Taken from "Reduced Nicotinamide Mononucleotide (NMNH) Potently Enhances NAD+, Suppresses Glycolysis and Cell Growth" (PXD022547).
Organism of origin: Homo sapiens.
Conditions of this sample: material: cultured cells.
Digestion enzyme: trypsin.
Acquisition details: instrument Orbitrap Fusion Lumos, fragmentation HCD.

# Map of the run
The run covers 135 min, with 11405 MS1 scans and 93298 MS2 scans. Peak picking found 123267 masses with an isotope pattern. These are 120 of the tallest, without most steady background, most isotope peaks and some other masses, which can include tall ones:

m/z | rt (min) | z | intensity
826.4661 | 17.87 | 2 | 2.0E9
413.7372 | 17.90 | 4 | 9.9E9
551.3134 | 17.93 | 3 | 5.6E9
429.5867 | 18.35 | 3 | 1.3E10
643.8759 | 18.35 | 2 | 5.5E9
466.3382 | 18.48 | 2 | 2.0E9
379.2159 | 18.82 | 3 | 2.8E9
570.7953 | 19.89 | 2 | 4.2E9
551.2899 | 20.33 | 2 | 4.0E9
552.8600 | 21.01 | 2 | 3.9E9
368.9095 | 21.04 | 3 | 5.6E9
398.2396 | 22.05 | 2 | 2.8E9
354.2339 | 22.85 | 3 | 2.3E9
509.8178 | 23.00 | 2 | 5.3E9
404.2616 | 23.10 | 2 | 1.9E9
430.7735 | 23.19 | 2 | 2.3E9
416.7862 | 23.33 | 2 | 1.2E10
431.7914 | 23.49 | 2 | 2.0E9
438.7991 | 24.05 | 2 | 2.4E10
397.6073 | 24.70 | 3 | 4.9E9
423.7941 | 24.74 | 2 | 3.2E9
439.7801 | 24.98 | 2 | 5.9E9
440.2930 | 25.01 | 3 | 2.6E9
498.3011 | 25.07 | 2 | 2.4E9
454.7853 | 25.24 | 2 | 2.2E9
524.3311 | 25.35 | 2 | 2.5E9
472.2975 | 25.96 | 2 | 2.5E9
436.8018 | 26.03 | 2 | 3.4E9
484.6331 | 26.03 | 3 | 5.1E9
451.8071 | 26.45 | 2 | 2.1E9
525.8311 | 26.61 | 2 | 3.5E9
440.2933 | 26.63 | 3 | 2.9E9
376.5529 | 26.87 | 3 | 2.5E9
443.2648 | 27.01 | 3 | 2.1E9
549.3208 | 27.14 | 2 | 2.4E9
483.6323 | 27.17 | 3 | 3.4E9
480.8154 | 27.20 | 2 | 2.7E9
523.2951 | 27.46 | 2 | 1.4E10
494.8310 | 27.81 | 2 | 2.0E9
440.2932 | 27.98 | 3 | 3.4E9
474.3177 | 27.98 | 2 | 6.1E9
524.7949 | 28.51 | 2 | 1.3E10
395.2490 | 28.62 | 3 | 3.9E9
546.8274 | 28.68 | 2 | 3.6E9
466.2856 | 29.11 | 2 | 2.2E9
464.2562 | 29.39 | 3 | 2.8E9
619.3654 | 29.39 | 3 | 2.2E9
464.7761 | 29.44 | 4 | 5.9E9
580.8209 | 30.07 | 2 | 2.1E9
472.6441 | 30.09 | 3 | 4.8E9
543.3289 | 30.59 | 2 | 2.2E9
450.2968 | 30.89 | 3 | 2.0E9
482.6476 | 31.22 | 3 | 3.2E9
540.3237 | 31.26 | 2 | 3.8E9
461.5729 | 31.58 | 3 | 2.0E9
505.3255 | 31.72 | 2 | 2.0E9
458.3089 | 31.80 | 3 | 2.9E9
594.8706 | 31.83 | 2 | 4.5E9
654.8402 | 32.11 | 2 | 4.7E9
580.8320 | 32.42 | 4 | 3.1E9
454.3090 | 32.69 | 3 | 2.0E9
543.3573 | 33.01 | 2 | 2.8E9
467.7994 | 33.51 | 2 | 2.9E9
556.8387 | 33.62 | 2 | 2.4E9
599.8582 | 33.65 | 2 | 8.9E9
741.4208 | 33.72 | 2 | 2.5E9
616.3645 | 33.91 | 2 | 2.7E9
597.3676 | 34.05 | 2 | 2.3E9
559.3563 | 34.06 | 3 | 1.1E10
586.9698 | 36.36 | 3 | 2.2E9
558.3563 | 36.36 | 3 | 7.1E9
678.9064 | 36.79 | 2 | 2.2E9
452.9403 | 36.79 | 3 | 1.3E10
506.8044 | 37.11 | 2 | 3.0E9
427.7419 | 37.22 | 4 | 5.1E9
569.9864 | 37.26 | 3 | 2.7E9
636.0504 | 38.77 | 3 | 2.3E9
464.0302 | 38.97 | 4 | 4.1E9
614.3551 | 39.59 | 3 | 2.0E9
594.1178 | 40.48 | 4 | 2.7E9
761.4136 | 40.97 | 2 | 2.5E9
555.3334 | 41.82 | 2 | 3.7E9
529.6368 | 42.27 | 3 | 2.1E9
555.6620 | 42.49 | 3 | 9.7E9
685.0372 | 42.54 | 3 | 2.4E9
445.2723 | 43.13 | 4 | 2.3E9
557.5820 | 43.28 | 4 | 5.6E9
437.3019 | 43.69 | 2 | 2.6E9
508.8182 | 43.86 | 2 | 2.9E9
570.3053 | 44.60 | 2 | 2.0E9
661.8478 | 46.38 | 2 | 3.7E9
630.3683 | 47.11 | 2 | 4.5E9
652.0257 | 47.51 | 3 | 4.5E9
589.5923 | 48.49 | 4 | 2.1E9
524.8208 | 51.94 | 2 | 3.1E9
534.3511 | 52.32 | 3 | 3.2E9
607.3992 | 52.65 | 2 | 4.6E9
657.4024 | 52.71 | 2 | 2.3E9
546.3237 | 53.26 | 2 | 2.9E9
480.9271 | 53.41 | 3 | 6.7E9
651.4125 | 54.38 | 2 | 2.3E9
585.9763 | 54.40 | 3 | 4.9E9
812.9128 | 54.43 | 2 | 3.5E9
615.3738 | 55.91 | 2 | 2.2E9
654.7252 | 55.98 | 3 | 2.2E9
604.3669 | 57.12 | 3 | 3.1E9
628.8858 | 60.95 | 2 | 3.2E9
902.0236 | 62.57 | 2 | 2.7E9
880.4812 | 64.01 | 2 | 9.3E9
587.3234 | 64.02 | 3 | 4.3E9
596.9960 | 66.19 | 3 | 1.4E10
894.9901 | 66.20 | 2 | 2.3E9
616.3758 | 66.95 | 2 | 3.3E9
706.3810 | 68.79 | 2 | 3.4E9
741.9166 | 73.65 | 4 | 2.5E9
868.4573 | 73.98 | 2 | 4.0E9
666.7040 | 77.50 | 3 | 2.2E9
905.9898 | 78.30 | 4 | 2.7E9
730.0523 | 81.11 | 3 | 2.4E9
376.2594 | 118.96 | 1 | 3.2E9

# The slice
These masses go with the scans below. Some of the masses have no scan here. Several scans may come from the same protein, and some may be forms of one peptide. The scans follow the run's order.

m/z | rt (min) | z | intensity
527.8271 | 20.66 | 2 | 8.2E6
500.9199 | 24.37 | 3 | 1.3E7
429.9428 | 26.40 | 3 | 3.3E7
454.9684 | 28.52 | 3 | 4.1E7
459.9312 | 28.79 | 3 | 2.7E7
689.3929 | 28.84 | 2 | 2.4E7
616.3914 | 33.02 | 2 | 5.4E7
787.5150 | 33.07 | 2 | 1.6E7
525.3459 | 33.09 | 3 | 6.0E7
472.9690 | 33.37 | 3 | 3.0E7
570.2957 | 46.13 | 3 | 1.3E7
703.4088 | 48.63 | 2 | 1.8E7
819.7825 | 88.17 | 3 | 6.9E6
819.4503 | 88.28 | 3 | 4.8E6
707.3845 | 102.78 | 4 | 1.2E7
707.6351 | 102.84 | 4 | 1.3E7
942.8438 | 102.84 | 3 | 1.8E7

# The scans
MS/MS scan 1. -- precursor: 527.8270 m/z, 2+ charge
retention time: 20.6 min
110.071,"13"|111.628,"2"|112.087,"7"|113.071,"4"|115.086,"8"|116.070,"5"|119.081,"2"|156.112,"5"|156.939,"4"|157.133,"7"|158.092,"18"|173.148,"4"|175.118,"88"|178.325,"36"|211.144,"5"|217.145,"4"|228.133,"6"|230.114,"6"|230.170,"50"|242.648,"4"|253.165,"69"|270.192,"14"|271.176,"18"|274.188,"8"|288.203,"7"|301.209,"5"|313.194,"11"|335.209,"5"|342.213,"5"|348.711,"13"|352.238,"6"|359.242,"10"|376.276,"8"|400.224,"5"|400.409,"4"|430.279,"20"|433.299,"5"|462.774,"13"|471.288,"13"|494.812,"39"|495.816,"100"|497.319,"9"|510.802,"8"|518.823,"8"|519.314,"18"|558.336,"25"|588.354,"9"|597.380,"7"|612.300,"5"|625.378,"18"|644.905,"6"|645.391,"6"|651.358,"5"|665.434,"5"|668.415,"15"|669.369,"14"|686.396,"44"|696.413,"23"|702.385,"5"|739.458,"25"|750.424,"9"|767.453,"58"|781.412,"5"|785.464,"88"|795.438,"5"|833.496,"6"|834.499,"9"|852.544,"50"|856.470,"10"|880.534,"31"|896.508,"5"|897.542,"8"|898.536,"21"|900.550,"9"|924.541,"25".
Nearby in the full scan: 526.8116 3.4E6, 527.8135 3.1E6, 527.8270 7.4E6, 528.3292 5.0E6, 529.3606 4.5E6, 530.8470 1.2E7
Fragment matches: 112.087 imm. R-NH3, 158.092 y(1)-NH3+, 175.118 y(1)+, 228.133 internal-VQ, 253.165 b(2)-NH3+, 270.192 b(2)+, 271.176 y(2)-NH3+, 288.203 y(2)+, 313.194 b(5)++, 342.213 y(3)-NH3+, 348.711 b(6)++, 352.238 b(3)-NH3+, 359.242 y(3)+, 430.279 y(4)+, 462.774 y(8)-NH3++, 471.288 y(8)++, 497.319 b(4)+, 518.823 precursor-H2O++, 519.314 precursor-NH3++, 558.336 y(5)+, 597.380 a(5)+, 625.378 b(5)+, 669.369 y(6)-NH3+, 686.396 y(6)+, 696.413 b(6)+, 739.458 a(7)+, 750.424 b(7)-NH3+, 767.453 b(7)+, 785.464 y(7)+, 852.544 a(8)+, 880.534 b(8)+, 924.541 y(8)-NH3+
Candidate sequences:
1. LRVQQAALR (confidence 99%)
Protein: Ribosome biogenesis protein NOP53 (NOP53, Q9NZM5)

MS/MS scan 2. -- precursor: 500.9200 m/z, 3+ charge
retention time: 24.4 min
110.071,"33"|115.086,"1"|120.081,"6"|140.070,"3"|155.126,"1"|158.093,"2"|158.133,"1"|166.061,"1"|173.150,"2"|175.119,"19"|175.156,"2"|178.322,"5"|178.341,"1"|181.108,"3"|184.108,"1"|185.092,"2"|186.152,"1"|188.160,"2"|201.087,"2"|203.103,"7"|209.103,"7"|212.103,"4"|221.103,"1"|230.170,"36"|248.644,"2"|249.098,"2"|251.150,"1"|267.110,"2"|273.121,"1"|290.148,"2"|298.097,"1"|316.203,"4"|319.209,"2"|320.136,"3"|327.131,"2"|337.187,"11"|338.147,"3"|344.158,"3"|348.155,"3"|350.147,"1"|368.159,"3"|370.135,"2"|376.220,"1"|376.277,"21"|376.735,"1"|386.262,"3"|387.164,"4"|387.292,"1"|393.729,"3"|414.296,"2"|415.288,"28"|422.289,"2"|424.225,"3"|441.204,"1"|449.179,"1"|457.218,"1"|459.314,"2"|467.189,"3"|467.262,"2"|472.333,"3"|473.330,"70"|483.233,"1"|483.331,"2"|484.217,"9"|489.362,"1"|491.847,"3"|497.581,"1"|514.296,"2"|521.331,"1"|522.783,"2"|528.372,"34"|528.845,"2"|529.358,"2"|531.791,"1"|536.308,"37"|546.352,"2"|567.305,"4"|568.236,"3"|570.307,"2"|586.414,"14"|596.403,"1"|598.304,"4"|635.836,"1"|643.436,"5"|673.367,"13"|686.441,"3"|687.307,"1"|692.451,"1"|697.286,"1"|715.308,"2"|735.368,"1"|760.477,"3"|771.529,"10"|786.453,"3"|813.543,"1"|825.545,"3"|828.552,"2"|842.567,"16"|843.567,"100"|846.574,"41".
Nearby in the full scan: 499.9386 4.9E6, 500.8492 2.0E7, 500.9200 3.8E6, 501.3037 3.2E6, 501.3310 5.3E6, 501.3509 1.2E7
Fragment matches: 110.071 imm. H, 120.081 imm. F, 203.103 a(2)+, 230.170 intact tag, 320.136 internal-EHA-H2O, 337.187 y(3)++, 338.147 internal-EHA, 348.155 internal-AEF, 350.147 b(3)-H2O+, 368.159 b(3)+, 376.277 y(1)+, 393.729 y(4)++, 424.225 y(8)+++, 467.189 internal-EHAE, 467.262 y(5)++, 483.233 b(8)++, 522.783 y(6)-H2O++, 531.791 y(6)++, 536.308 y(2)+, 567.305 y(7)++, 568.236 b(5)+, 635.836 y(8)++, 673.367 y(3)+, 715.308 b(6)+, 786.453 y(4)+
Candidate sequences:
1. TEHAEFLHC(cam)K(tmt) (confidence 99%)
Protein: Dynamin-2 (DNM2, P50570)

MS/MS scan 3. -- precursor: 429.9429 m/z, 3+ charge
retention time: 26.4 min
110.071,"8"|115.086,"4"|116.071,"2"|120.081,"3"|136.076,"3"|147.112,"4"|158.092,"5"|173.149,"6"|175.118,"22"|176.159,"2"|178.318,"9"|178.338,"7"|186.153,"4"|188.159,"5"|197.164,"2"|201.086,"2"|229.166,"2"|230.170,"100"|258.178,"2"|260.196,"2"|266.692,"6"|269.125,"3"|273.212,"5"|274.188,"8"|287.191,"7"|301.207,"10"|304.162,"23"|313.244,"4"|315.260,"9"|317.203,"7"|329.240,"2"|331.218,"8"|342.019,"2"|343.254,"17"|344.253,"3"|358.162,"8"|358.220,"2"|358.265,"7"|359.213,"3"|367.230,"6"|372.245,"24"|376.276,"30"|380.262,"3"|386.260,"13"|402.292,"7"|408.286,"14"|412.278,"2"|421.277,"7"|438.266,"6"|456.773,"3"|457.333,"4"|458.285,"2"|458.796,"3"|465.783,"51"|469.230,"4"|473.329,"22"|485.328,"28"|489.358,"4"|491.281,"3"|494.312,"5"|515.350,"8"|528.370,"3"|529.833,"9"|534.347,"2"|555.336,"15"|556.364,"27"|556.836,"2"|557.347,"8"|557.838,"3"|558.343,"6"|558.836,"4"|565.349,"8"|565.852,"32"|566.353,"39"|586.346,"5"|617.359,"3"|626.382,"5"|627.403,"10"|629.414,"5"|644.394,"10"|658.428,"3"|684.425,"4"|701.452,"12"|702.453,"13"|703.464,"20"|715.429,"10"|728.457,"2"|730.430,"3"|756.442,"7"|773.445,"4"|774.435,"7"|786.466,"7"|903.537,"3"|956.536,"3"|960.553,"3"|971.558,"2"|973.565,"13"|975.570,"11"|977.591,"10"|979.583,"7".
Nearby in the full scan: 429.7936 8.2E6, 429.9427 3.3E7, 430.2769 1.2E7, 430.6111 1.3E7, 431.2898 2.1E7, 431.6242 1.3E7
Fragment matches: 230.170 intact tag, 258.178 y(2)-NH3++, 266.692 y(2)++, 273.212 a(1)+, 301.207 b(1)+, 331.218 y(3)++, 344.253 a(2)+, 358.220 y(4)-NH3++, 358.265 y(1)-H2O+, 372.245 b(2)+, 376.276 y(1)+, 456.773 b(7)++, 457.333 a(3)+, 458.796 y(6)++, 485.328 b(3)+, 494.312 y(7)++, 515.350 y(2)-NH3+, 528.370 a(4)+, 556.364 b(4)+, 627.403 b(5)+, 644.394 y(3)-NH3+, 715.429 y(4)-NH3+, 756.442 b(6)+, 786.466 y(5)-NH3+
Candidate sequences:
1. (tmt)-AALAAERK(tmt) (confidence 99%)
Protein: Dynamin-2 (DNM2, P50570) (or a close relative)

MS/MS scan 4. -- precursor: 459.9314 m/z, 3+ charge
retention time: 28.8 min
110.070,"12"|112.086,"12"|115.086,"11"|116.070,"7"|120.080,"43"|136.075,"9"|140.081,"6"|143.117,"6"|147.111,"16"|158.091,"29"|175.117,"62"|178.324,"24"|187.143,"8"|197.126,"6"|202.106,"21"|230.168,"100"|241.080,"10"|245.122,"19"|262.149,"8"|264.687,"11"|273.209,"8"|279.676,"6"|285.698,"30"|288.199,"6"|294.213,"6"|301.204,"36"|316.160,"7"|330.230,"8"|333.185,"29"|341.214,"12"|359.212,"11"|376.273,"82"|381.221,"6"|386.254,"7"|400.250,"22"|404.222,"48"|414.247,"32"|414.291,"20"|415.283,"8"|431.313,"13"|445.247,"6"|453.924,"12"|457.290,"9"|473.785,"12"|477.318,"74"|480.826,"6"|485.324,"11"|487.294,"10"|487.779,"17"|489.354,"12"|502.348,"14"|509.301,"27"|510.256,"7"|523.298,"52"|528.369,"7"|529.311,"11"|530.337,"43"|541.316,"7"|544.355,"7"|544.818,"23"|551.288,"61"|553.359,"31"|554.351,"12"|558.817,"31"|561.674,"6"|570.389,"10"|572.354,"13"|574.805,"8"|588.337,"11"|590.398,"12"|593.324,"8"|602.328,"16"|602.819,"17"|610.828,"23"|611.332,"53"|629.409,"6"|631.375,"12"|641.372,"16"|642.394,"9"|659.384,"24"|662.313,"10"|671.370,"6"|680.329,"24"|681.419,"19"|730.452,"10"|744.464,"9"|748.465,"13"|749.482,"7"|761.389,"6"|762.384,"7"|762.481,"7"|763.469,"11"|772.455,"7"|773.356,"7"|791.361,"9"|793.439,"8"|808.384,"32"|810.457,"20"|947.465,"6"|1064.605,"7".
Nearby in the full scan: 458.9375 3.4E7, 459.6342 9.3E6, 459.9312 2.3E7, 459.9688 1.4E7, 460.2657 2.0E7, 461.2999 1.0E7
Fragment matches: 112.086 imm. R-NH3, 120.080 imm. F, 158.091 y(1)-NH3+, 175.117 y(1)+, 230.168 intact tag, 245.122 y(2)-NH3+, 262.149 y(2)+, 273.209 a(1)+, 285.698 b(3)++, 301.204 b(1)+, 316.160 y(3)-NH3+, 333.185 y(3)+, 341.214 b(4)-NH3++, 404.222 y(4)+, 414.247 b(5)++, 414.291 b(2)+, 453.924 precursor-H2O+++, 487.779 b(6)++, 523.298 b(7)++, 551.288 y(5)+, 553.359 b(3)-NH3+, 558.817 b(8)++, 570.389 b(3)+, 593.324 b(9)-H2O++, 602.328 b(9)++, 662.313 y(6)-H2O+, 680.329 y(6)+, 681.419 b(4)-NH3+, 791.361 y(7)-NH3+, 808.384 y(7)+, 810.457 b(5)-NH3+, 947.465 y(8)-NH3+
Candidate sequences:
1. (tmt)-ALRQEFAASR (confidence 99%)
Protein: Isoform 3 of Coronin-7 (CORO7, P57737-3) (or a close relative)

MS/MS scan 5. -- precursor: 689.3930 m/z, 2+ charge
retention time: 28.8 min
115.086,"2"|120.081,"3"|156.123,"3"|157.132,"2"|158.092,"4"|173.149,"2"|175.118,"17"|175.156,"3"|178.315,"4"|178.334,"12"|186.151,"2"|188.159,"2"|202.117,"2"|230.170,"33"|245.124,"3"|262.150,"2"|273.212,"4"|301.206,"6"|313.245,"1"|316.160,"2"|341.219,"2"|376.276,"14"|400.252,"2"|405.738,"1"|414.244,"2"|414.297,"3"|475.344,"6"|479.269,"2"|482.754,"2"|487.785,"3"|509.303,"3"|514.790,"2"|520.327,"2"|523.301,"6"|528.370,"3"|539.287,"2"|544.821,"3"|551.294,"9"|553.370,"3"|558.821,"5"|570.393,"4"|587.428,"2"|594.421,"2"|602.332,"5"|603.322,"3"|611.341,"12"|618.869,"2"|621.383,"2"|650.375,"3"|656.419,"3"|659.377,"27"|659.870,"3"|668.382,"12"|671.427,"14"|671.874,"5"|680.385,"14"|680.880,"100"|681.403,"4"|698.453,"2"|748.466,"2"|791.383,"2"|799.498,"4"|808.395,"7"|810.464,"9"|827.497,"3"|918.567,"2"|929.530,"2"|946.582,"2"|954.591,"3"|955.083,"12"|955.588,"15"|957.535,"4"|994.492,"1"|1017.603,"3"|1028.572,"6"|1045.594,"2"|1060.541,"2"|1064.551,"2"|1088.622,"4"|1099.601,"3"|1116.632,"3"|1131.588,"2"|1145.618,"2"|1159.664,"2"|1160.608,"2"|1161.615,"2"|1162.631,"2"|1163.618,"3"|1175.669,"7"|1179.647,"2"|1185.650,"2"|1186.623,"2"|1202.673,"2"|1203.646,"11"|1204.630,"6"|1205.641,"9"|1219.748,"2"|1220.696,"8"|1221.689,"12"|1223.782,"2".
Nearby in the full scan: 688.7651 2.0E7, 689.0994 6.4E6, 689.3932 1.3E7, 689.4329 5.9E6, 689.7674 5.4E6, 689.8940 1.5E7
The same neutral mass as scan 4, at another charge and at about the same time. Shared peaks include that scan's b(6)++, b(7)++, b(8)++, b(9)++, y(1)+, y(2)+, y(5)+ and y(7)+.
Fragment matches: 120.081 imm. F, 158.092 y(1)-NH3+, 175.118 y(1)+, 230.170 intact tag, 245.124 y(2)-NH3+, 262.150 y(2)+, 273.212 a(1)+, 301.206 b(1)+, 316.160 y(3)-NH3+, 405.738 b(5)-NH3++, 414.244 b(5)++, 414.297 b(2)+, 479.269 b(6)-NH3++, 482.754 y(8)++, 487.785 b(6)++, 514.790 b(7)-NH3++, 523.301 b(7)++, 539.287 y(9)++, 551.294 y(5)+, 553.370 b(3)-NH3+, 558.821 b(8)++, 570.393 b(3)+, 602.332 b(9)++, 680.385 precursor-H2O++, 680.880 precursor-NH3++, 698.453 b(4)+, 799.498 a(5)+, 808.395 y(7)+, 810.464 b(5)-NH3+, 827.497 b(5)+, 957.535 b(6)-NH3+, 1017.603 a(7)+, 1028.572 b(7)-NH3+, 1045.594 b(7)+, 1060.541 y(9)-NH3+, 1099.601 b(8)-NH3+, 1116.632 b(8)+, 1175.669 a(9)+, 1185.650 b(9)-H2O+, 1186.623 b(9)-NH3+, 1203.646 b(9)+
Candidate sequences:
1. (tmt)-ALRQEFAASR (confidence 99%)
Protein: Isoform 3 of Coronin-7 (CORO7, P57737-3) (or a close relative)

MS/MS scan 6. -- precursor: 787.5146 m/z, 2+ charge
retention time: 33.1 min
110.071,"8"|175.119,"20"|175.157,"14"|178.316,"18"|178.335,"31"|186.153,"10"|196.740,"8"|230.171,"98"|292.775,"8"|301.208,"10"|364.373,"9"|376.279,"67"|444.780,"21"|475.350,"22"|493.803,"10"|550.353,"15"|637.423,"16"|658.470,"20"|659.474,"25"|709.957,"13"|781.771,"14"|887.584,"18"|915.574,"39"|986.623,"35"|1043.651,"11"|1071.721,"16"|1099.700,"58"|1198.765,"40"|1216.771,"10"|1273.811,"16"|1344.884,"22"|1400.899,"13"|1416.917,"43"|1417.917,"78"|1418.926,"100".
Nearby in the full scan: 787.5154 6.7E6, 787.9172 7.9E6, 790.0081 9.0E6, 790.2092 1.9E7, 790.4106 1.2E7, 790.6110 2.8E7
Fragment matches: 230.171 intact tag, 301.208 b(1)+, 376.279 y(1)+, 475.350 y(2)+, 493.803 b(5)++, 550.353 b(6)++, 637.423 y(7)++, 658.470 b(2)+, 659.474 y(4)+, 887.584 a(4)+, 915.574 b(4)+, 986.623 b(5)+, 1099.700 b(6)+, 1198.765 b(7)+, 1273.811 y(7)+
Candidate sequences:
1. (tmt)-AK(tmt)QEALVK(tmt) (confidence 98%)
Protein: Protein FAM50A (FAM50A, Q14320)

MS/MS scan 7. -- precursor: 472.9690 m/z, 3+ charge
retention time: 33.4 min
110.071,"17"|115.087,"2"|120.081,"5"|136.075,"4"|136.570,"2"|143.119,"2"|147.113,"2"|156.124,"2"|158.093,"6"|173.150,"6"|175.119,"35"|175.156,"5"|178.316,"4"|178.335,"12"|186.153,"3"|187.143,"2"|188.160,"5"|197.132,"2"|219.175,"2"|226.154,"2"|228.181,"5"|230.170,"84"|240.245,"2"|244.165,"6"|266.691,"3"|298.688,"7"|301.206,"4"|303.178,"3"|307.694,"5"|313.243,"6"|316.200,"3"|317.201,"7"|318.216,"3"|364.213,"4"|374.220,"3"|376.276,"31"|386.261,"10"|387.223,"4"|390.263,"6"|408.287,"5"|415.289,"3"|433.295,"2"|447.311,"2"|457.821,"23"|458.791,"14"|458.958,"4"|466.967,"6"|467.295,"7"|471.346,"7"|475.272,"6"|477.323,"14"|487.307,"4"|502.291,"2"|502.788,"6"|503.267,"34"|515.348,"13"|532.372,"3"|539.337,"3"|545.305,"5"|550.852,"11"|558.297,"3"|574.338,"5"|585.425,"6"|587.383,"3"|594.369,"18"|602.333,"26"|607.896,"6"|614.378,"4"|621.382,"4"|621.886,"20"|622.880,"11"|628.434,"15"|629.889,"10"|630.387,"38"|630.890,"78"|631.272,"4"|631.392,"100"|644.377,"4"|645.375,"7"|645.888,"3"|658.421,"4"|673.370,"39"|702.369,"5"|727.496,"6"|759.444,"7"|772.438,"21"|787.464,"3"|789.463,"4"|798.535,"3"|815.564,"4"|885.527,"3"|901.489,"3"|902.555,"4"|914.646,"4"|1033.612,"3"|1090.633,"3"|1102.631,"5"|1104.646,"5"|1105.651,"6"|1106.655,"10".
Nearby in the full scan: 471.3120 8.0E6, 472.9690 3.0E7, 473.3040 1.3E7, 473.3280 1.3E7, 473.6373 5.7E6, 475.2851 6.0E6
Fragment matches: 158.093 y(1)-NH3+, 175.119 y(1)+, 230.170 intact tag, 266.691 y(2)++, 317.201 b(1)+, 374.220 b(2)+, 408.287 y(5)++, 457.821 y(6)++, 466.967 precursor-H2O+++, 467.295 precursor-NH3+++, 475.272 a(3)+, 503.267 b(3)+, 515.348 y(2)-NH3+, 532.372 y(2)+, 550.852 y(8)++, 574.338 a(4)+, 602.333 b(4)+, 621.886 b(8)++, 628.434 y(3)-NH3+, 645.375 a(5)+, 673.370 b(5)+, 727.496 y(4)-NH3+, 772.438 b(6)+, 798.535 y(5)-NH3+, 815.564 y(5)+, 885.527 b(7)+, 914.646 y(6)+
Candidate sequences:
1. (tmt)-SGEVAVLK(tmt)R (confidence 99%)
Protein: ADP-ribose glycohydrolase OARD1 (OARD1, Q9Y530)

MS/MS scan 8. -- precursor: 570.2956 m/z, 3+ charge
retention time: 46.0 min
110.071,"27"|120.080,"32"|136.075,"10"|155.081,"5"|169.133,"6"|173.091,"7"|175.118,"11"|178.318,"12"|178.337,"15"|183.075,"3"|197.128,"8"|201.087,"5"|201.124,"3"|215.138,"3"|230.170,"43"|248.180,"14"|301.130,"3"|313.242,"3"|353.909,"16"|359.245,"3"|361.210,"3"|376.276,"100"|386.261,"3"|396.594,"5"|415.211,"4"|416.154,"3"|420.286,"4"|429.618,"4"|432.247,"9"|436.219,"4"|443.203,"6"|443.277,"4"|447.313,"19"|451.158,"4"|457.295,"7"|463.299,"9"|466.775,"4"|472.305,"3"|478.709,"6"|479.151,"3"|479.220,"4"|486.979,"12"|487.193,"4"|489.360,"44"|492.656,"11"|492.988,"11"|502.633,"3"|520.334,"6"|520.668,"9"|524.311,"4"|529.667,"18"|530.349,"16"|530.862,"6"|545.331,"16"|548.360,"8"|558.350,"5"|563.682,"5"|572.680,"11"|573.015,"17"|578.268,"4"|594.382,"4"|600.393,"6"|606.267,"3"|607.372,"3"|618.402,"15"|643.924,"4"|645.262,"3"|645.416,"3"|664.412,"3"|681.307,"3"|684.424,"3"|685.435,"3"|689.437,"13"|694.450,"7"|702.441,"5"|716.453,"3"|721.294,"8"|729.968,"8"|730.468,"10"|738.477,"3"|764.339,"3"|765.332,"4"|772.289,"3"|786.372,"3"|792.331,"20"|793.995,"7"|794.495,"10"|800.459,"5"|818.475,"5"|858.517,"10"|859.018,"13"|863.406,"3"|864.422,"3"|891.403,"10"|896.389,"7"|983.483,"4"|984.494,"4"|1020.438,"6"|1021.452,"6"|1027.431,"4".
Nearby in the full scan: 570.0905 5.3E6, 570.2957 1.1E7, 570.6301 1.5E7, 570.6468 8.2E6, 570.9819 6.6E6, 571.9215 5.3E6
Fragment matches: 110.071 imm. H, 120.080 imm. F, 136.075 imm. Y, 230.170 intact tag, 359.245 y(1)-NH3+, 376.276 y(1)+, 415.211 a(4)+, 416.154 internal-HYD, 443.203 b(4)+, 487.193 internal-AHYD, 489.360 y(2)+, 578.268 a(5)+, 600.393 y(3)-H2O+, 606.267 b(5)+, 618.402 y(3)+, 689.437 y(4)+, 721.294 b(6)+, 764.339 a(7)+, 792.331 b(7)+, 818.475 y(5)+, 863.406 a(8)+, 891.403 b(8)+, 1020.438 b(9)+
Candidate sequences:
1. FSAHYDAVEAELK(tmt) (confidence 99%)
Protein: Protein FAM50A (FAM50A, Q14320) (or a close relative)

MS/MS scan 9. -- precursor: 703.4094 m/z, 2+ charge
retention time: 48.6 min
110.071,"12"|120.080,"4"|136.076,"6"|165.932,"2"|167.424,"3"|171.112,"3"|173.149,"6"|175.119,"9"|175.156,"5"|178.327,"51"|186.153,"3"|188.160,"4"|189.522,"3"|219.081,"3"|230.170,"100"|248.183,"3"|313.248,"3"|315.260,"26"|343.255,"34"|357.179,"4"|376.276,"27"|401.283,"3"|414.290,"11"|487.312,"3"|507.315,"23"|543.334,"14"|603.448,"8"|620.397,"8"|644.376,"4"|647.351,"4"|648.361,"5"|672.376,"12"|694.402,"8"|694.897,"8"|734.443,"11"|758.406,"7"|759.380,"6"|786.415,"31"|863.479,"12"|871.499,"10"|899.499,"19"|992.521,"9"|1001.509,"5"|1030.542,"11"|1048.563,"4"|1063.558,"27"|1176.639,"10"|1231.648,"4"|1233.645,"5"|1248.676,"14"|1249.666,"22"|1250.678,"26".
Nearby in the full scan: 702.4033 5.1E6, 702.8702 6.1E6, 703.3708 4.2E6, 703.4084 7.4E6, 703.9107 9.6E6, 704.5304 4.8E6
Fragment matches: 230.170 intact tag, 315.260 a(1)+, 343.255 b(1)+, 357.179 internal-ENI, 376.276 y(1)+, 414.290 b(2)+, 507.315 y(2)+, 543.334 b(3)+, 620.397 y(3)+, 644.376 a(4)+, 672.376 b(4)+, 694.402 precursor-H2O++, 694.897 precursor-NH3++, 734.443 y(4)+, 786.415 b(5)+, 863.479 y(5)+, 899.499 b(6)+, 992.521 y(6)+, 1030.542 b(7)+, 1063.558 y(7)+
Candidate sequences:
1. (tmt)-IAEENIMK(tmt) (confidence 99%)
Protein: Protein FAM50A (FAM50A, Q14320)

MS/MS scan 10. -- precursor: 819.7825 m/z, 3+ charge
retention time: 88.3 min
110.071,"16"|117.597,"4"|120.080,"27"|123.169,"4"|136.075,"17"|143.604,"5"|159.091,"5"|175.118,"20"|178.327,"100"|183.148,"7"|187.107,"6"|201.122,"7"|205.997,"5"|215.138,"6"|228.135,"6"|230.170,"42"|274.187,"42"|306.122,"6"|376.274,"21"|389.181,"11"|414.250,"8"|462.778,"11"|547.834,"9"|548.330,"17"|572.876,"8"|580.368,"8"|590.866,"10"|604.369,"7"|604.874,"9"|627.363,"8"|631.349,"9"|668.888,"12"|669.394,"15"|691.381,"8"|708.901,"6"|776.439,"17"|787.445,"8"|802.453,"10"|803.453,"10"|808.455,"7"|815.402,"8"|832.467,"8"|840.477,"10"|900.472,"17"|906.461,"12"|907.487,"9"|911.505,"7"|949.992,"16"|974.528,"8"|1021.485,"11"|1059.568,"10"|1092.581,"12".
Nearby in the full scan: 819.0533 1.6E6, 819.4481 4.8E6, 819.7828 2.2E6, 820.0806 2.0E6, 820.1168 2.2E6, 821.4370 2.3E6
Fragment matches: 120.080 imm. F, 175.118 y(1)+, 230.170 intact tag, 274.187 y(2)+, 414.250 b(5)++, 462.778 b(6)++, 547.834 b(8)++, 604.369 b(9)++, 604.874 b(9)++ isotope, 631.349 y(5)+, 668.888 b(10)++, 669.394 b(10)++ isotope, 906.461 y(7)+, 1021.485 y(8)+
Candidate sequences:
1. (tmt)-RLAQEPLGLEVDQFLEDVR isolated at M+1 (confidence 99%)
Protein: Ribosome biogenesis protein NOP53 (NOP53, Q9NZM5)

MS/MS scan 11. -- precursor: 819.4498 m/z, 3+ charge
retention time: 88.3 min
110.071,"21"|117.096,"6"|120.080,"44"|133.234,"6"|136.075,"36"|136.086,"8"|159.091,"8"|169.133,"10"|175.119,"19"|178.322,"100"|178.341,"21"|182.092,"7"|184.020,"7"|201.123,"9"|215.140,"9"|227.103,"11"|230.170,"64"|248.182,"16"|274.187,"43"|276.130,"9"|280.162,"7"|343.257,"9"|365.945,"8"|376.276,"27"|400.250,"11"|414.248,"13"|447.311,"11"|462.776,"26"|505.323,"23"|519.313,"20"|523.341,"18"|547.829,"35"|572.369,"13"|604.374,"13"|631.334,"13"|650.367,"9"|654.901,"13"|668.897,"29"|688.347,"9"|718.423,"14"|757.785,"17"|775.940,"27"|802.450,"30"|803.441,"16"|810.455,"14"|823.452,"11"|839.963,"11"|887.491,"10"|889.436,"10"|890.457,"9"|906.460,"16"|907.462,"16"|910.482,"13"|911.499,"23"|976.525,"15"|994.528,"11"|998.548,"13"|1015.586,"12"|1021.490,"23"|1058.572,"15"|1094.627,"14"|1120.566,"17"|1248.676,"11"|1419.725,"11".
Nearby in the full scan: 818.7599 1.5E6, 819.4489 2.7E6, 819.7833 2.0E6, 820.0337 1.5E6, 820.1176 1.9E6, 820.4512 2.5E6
Fragment matches: 120.080 imm. F, 175.119 y(1)+, 230.170 intact tag, 274.187 y(2)+, 414.248 b(5)++, 462.776 b(6)++, 519.313 b(7)++, 547.829 b(8)++, 604.374 b(9)++, 631.334 y(5)+, 668.897 b(10)++, 718.423 b(11)++, 775.940 b(12)++, 810.455 b(5)-NH3+, 839.963 b(13)++, 889.436 y(7)-NH3+, 906.460 y(7)+, 907.462 y(7)+ isotope, 1021.490 y(8)+, 1120.566 y(9)+, 1419.725 y(12)+
Candidate sequences:
1. (tmt)-RLAQEPLGLEVDQFLEDVR (confidence 99%)
Protein: Ribosome biogenesis protein NOP53 (NOP53, Q9NZM5)

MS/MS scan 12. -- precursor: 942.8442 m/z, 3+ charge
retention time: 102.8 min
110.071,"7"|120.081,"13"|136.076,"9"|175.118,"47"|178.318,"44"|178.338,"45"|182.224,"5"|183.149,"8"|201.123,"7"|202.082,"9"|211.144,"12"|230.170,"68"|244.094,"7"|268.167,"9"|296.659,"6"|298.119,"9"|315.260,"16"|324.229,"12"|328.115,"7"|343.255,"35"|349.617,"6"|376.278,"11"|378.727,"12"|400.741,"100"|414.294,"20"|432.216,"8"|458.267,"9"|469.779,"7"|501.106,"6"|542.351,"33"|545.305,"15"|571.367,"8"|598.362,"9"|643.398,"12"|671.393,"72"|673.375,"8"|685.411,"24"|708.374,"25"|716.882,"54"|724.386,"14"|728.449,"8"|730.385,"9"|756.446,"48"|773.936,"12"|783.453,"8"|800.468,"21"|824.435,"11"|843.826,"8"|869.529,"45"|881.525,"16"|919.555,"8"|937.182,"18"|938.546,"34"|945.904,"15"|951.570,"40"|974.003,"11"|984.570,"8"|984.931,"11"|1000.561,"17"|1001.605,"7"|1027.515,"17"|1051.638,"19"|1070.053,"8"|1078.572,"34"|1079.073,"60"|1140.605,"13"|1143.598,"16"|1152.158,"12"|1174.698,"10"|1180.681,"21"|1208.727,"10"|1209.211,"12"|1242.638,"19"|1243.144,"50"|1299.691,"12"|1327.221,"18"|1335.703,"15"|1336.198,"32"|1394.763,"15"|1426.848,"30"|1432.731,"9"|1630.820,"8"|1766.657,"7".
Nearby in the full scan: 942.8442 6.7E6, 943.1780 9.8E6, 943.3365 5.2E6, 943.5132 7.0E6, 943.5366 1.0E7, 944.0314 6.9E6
Fragment matches: 120.081 imm. F, 175.118 y(1)+, 183.149 internal-PL-CO, 211.144 internal-PL, 230.170 intact tag, 244.094 internal-DQ, 268.167 internal-PLG, 315.260 a(1)+, 343.255 b(1)+, 400.741 y(6)++, 414.294 b(2)+, 432.216 y(3)+, 542.351 b(3)+, 545.305 y(4)+, 643.398 a(4)+, 671.393 b(4)+, 708.374 y(11)-NH3++, 716.882 y(11)++, 783.453 y(6)-NH3+, 800.468 y(6)+, 881.525 b(6)+, 937.182 precursor-NH3+++, 938.546 b(7)+, 1027.515 y(8)-NH3+, 1051.638 b(8)+, 1070.053 y(18)-NH3++, 1078.572 y(18)++, 1079.073 y(18)++ isotope, 1140.605 y(9)-NH3+, 1180.681 b(9)+, 1242.638 y(21)++, 1243.144 y(21)++ isotope, 1394.763 b(11)+
Candidate sequences:
1. (tmt)-LAQEPLGLEVDQFLEDVRLQER (confidence 99%)
Protein: Ribosome biogenesis protein NOP53 (NOP53, Q9NZM5)

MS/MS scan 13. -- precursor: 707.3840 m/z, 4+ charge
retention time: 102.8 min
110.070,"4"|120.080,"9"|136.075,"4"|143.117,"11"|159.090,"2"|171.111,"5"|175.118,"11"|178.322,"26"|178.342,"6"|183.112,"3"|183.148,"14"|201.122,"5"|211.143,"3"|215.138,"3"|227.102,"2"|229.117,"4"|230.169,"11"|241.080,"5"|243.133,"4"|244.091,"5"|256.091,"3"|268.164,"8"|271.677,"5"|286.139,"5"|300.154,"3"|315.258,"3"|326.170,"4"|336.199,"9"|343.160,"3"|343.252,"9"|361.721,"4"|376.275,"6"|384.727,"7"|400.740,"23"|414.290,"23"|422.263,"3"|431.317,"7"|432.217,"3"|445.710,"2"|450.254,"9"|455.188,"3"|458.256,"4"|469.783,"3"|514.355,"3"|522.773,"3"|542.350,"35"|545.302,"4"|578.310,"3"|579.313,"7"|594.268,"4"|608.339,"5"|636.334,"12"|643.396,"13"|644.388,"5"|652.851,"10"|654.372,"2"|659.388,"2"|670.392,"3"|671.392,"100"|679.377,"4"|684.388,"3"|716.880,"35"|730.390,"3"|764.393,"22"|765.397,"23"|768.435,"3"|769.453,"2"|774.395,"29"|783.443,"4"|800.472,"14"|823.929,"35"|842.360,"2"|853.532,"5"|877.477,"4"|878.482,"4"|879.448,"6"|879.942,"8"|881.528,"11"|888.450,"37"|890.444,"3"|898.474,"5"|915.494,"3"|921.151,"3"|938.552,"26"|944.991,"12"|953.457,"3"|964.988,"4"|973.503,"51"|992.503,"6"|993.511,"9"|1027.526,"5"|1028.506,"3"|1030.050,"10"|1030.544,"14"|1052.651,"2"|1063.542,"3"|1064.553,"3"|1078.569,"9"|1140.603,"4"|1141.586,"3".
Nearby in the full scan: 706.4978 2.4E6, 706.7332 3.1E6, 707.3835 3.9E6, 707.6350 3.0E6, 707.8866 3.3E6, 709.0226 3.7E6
Same neutral mass as scan 12, at another charge and at about the same time. Recurring here: that scan's b(7)+, y(1)+, y(3)+, y(4)+, y(6)+, y(6)++, y(11)++ and y(18)++.
Fragment matches: 120.080 imm. F, 143.117 internal-LG-CO, 171.111 internal-LG, 175.118 y(1)+, 183.148 internal-PL-CO, 201.122 internal-EV-CO, 211.143 internal-PL, 215.138 internal-LE-CO, 227.102 internal-EP, 229.117 internal-EV, 230.169 intact tag, 243.133 internal-LE, 244.091 internal-DQ, 268.164 internal-PLG, 300.154 internal-GLE, 315.258 a(1)+, 343.160 internal-VDQ, 343.252 b(1)+, 400.740 y(6)++, 414.290 b(2)+, 432.217 y(3)+, 458.256 y(7)++, 514.355 a(3)+, 522.773 y(8)++, 542.350 b(3)+, 545.302 y(4)+, 579.313 y(9)++, 643.396 a(4)+, 652.851 y(10)++, 654.372 b(4)-NH3+, 671.392 b(4)+, 716.880 y(11)++, 765.397 y(12)-H2O++, 768.435 b(5)+, 774.395 y(12)++, 783.443 y(6)-NH3+, 800.472 y(6)+, 823.929 y(13)++, 853.532 a(6)+, 879.448 y(14)-H2O++, 879.942 y(14)-NH3++, 881.528 b(6)+, 888.450 y(14)++, 898.474 y(7)-NH3+, 915.494 y(7)+, 938.552 b(7)+, 944.991 y(15)++, 964.988 y(16)-NH3++, 973.503 y(16)++, 1027.526 y(8)-NH3+, 1030.050 y(17)++, 1030.544 y(17)++ isotope, 1078.569 y(18)++, 1140.603 y(9)-NH3+
Candidate sequences:
1. (tmt)-LAQEPLGLEVDQFLEDVRLQER (confidence 99%)
Protein: Ribosome biogenesis protein NOP53 (NOP53, Q9NZM5)

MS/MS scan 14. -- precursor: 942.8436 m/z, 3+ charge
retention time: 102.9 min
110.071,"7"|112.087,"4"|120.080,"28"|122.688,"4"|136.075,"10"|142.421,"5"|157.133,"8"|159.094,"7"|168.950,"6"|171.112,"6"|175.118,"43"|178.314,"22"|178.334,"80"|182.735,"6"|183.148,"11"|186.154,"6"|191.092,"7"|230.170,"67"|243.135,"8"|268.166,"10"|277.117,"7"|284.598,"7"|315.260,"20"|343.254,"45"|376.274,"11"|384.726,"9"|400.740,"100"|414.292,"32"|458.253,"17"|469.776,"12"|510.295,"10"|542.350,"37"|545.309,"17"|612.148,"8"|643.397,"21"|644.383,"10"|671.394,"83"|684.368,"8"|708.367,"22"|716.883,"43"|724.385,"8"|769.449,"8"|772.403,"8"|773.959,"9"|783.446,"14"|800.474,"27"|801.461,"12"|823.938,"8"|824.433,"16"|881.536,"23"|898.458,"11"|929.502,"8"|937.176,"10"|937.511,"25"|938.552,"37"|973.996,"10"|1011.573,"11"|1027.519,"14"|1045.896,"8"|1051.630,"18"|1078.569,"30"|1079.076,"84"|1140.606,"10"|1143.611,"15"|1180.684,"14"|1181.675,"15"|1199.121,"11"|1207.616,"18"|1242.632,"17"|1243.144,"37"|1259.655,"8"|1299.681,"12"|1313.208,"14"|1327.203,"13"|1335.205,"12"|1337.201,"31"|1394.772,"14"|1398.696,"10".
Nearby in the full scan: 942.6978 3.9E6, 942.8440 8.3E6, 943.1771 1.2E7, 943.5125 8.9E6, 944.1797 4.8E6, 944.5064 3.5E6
The same precursor as scan 12 and at about the same time. The peaks in common include that scan's b(11)+, y(1)+, y(4)+, y(6)+, y(6)++, y(11)++, y(18)++ and y(21)++.
Fragment matches: 112.087 imm. R-NH3, 120.080 imm. F, 171.112 internal-LG, 175.118 y(1)+, 230.170 intact tag, 243.135 internal-LE, 268.166 internal-PLG, 315.260 a(1)+, 343.254 b(1)+, 400.740 y(6)++, 414.292 b(2)+, 458.253 y(7)++, 510.295 internal-PLGLE, 542.350 b(3)+, 545.309 y(4)+, 643.397 a(4)+, 671.394 b(4)+, 708.367 y(11)-NH3++, 716.883 y(11)++, 783.446 y(6)-NH3+, 800.474 y(6)+, 823.938 y(13)++, 824.433 y(13)++ isotope, 881.536 b(6)+, 937.176 precursor-NH3+++, 937.511 precursor-NH3+++ isotope, 938.552 b(7)+, 1027.519 y(8)-NH3+, 1051.630 b(8)+, 1078.569 y(18)++, 1140.606 y(9)-NH3+, 1180.684 b(9)+, 1242.632 y(21)++, 1243.144 y(21)++ isotope, 1394.772 b(11)+
Candidate sequences:
1. (tmt)-LAQEPLGLEVDQFLEDVRLQER (confidence 99%)
Protein: Ribosome biogenesis protein NOP53 (NOP53, Q9NZM5)

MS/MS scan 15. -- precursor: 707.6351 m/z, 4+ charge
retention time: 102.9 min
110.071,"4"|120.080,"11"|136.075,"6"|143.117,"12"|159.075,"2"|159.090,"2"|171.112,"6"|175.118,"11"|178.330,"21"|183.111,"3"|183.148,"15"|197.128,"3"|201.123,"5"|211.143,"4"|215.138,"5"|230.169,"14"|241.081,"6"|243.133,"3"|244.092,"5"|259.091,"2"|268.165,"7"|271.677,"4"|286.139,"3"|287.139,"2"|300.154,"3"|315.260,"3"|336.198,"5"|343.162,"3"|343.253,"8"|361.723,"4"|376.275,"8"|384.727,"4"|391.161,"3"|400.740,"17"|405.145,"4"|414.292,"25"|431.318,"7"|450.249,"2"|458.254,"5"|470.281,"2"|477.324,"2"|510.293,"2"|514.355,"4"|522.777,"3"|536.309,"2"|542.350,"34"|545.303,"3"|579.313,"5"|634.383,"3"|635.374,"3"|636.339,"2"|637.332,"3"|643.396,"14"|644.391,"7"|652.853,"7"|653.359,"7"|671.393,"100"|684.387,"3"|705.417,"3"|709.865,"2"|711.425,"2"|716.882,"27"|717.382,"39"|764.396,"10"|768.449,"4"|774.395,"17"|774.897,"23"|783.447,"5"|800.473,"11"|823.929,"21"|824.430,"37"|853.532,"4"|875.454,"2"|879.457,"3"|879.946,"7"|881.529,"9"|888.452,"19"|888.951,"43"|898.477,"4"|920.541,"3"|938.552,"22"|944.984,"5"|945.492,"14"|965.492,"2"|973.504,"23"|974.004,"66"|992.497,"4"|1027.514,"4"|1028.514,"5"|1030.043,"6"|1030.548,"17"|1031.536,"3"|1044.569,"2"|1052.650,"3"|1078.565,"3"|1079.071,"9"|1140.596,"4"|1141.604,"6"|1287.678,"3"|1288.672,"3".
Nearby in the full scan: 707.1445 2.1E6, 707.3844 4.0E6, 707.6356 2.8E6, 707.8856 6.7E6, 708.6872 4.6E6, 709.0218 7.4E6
Fragment matches: 120.080 imm. F, 143.117 internal-LG-CO, 171.112 internal-LG, 175.118 y(1)+, 183.148 internal-PL-CO, 211.143 internal-PL, 215.138 internal-LE-CO, 230.169 intact tag, 243.133 internal-LE, 244.092 internal-DQ, 268.165 internal-PLG, 287.139 y(2)-NH3+, 300.154 internal-GLE, 315.260 a(1)+, 343.162 internal-VDQ, 343.253 b(1)+, 391.161 internal-DQF, 400.740 y(6)++, 414.292 b(2)+, 458.254 y(7)++, 510.293 internal-PLGLE, 514.355 a(3)+, 522.777 y(8)++, 542.350 b(3)+, 545.303 y(4)+, 579.313 y(9)++, 643.396 a(4)+, 652.853 y(10)++, 653.359 y(10)++ isotope, 671.393 b(4)+, 716.882 y(11)++, 717.382 y(11)++ isotope, 768.449 b(5)+, 774.395 y(12)++, 774.897 y(12)++ isotope, 783.447 y(6)-NH3+, 800.473 y(6)+, 823.929 y(13)++, 824.430 y(13)++ isotope, 853.532 a(6)+, 881.529 b(6)+, 888.452 y(14)++, 888.951 y(14)++ isotope, 898.477 y(7)-NH3+, 920.541 b(7)-H2O+, 938.552 b(7)+, 944.984 y(15)++, 945.492 y(15)++ isotope, 973.504 y(16)++, 974.004 y(16)++ isotope, 1027.514 y(8)-NH3+, 1028.514 y(8)-NH3+ isotope, 1030.043 y(17)++, 1030.548 y(17)++ isotope, 1078.565 y(18)++, 1079.071 y(18)++ isotope, 1140.596 y(9)-NH3+, 1141.604 b(18)++, 1287.678 y(10)-NH3+, 1288.672 y(10)-NH3+ isotope
Candidate sequences:
1. (tmt)-LAQEPLGLEVDQFLEDVRLQER isolated at M+1 (confidence 99%)
Protein: Ribosome biogenesis protein NOP53 (NOP53, Q9NZM5)

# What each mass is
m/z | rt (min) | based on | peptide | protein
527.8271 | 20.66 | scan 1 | LRVQQAALR | NOP53
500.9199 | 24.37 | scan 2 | TEHAEFLHC(cam)K(tmt) | DNM2
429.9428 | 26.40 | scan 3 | (tmt)-AALAAERK(tmt) | DNM2 (or a close relative)
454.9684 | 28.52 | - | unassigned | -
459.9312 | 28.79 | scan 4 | (tmt)-ALRQEFAASR | CORO7 (or a close relative)
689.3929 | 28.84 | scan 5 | (tmt)-ALRQEFAASR | CORO7 (or a close relative)
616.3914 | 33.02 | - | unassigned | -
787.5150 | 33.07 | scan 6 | (tmt)-AK(tmt)QEALVK(tmt) | FAM50A
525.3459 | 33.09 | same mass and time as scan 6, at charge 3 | (tmt)-AK(tmt)QEALVK(tmt) | FAM50A
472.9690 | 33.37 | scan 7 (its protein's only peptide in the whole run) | (tmt)-SGEVAVLK(tmt)R | OARD1 (rests on one peptide)
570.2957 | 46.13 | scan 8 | FSAHYDAVEAELK(tmt) | FAM50A (or a close relative)
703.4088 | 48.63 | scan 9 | (tmt)-IAEENIMK(tmt) | FAM50A
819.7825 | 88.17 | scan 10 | (tmt)-RLAQEPLGLEVDQFLEDVR isolated at M+1 | NOP53
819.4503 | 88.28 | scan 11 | (tmt)-RLAQEPLGLEVDQFLEDVR | NOP53
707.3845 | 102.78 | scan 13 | (tmt)-LAQEPLGLEVDQFLEDVRLQER | NOP53
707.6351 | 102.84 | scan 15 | (tmt)-LAQEPLGLEVDQFLEDVRLQER isolated at M+1 | NOP53
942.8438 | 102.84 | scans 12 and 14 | (tmt)-LAQEPLGLEVDQFLEDVRLQER | NOP53

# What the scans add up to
- Scans 1, 10, 11, 12, 13, 14 and 15: 3 peptides of Ribosome biogenesis protein NOP53 (NOP53, Q9NZM5). These scans cover residues 50-72 and 351-359 of its 478 residues.
- Scans 2 and 3: 2 peptides of Dynamin-2 (DNM2, P50570). These scans cover residues 78-87 and 250-257 of its 870 residues. 1 of the peptides could also come from a close relative.
- Scans 6, 8 and 9: 3 peptides of Protein FAM50A (FAM50A, Q14320). These scans cover residues 35-42, 49-61 and 75-82 of its 339 residues. 1 of the peptides could also come from a close relative.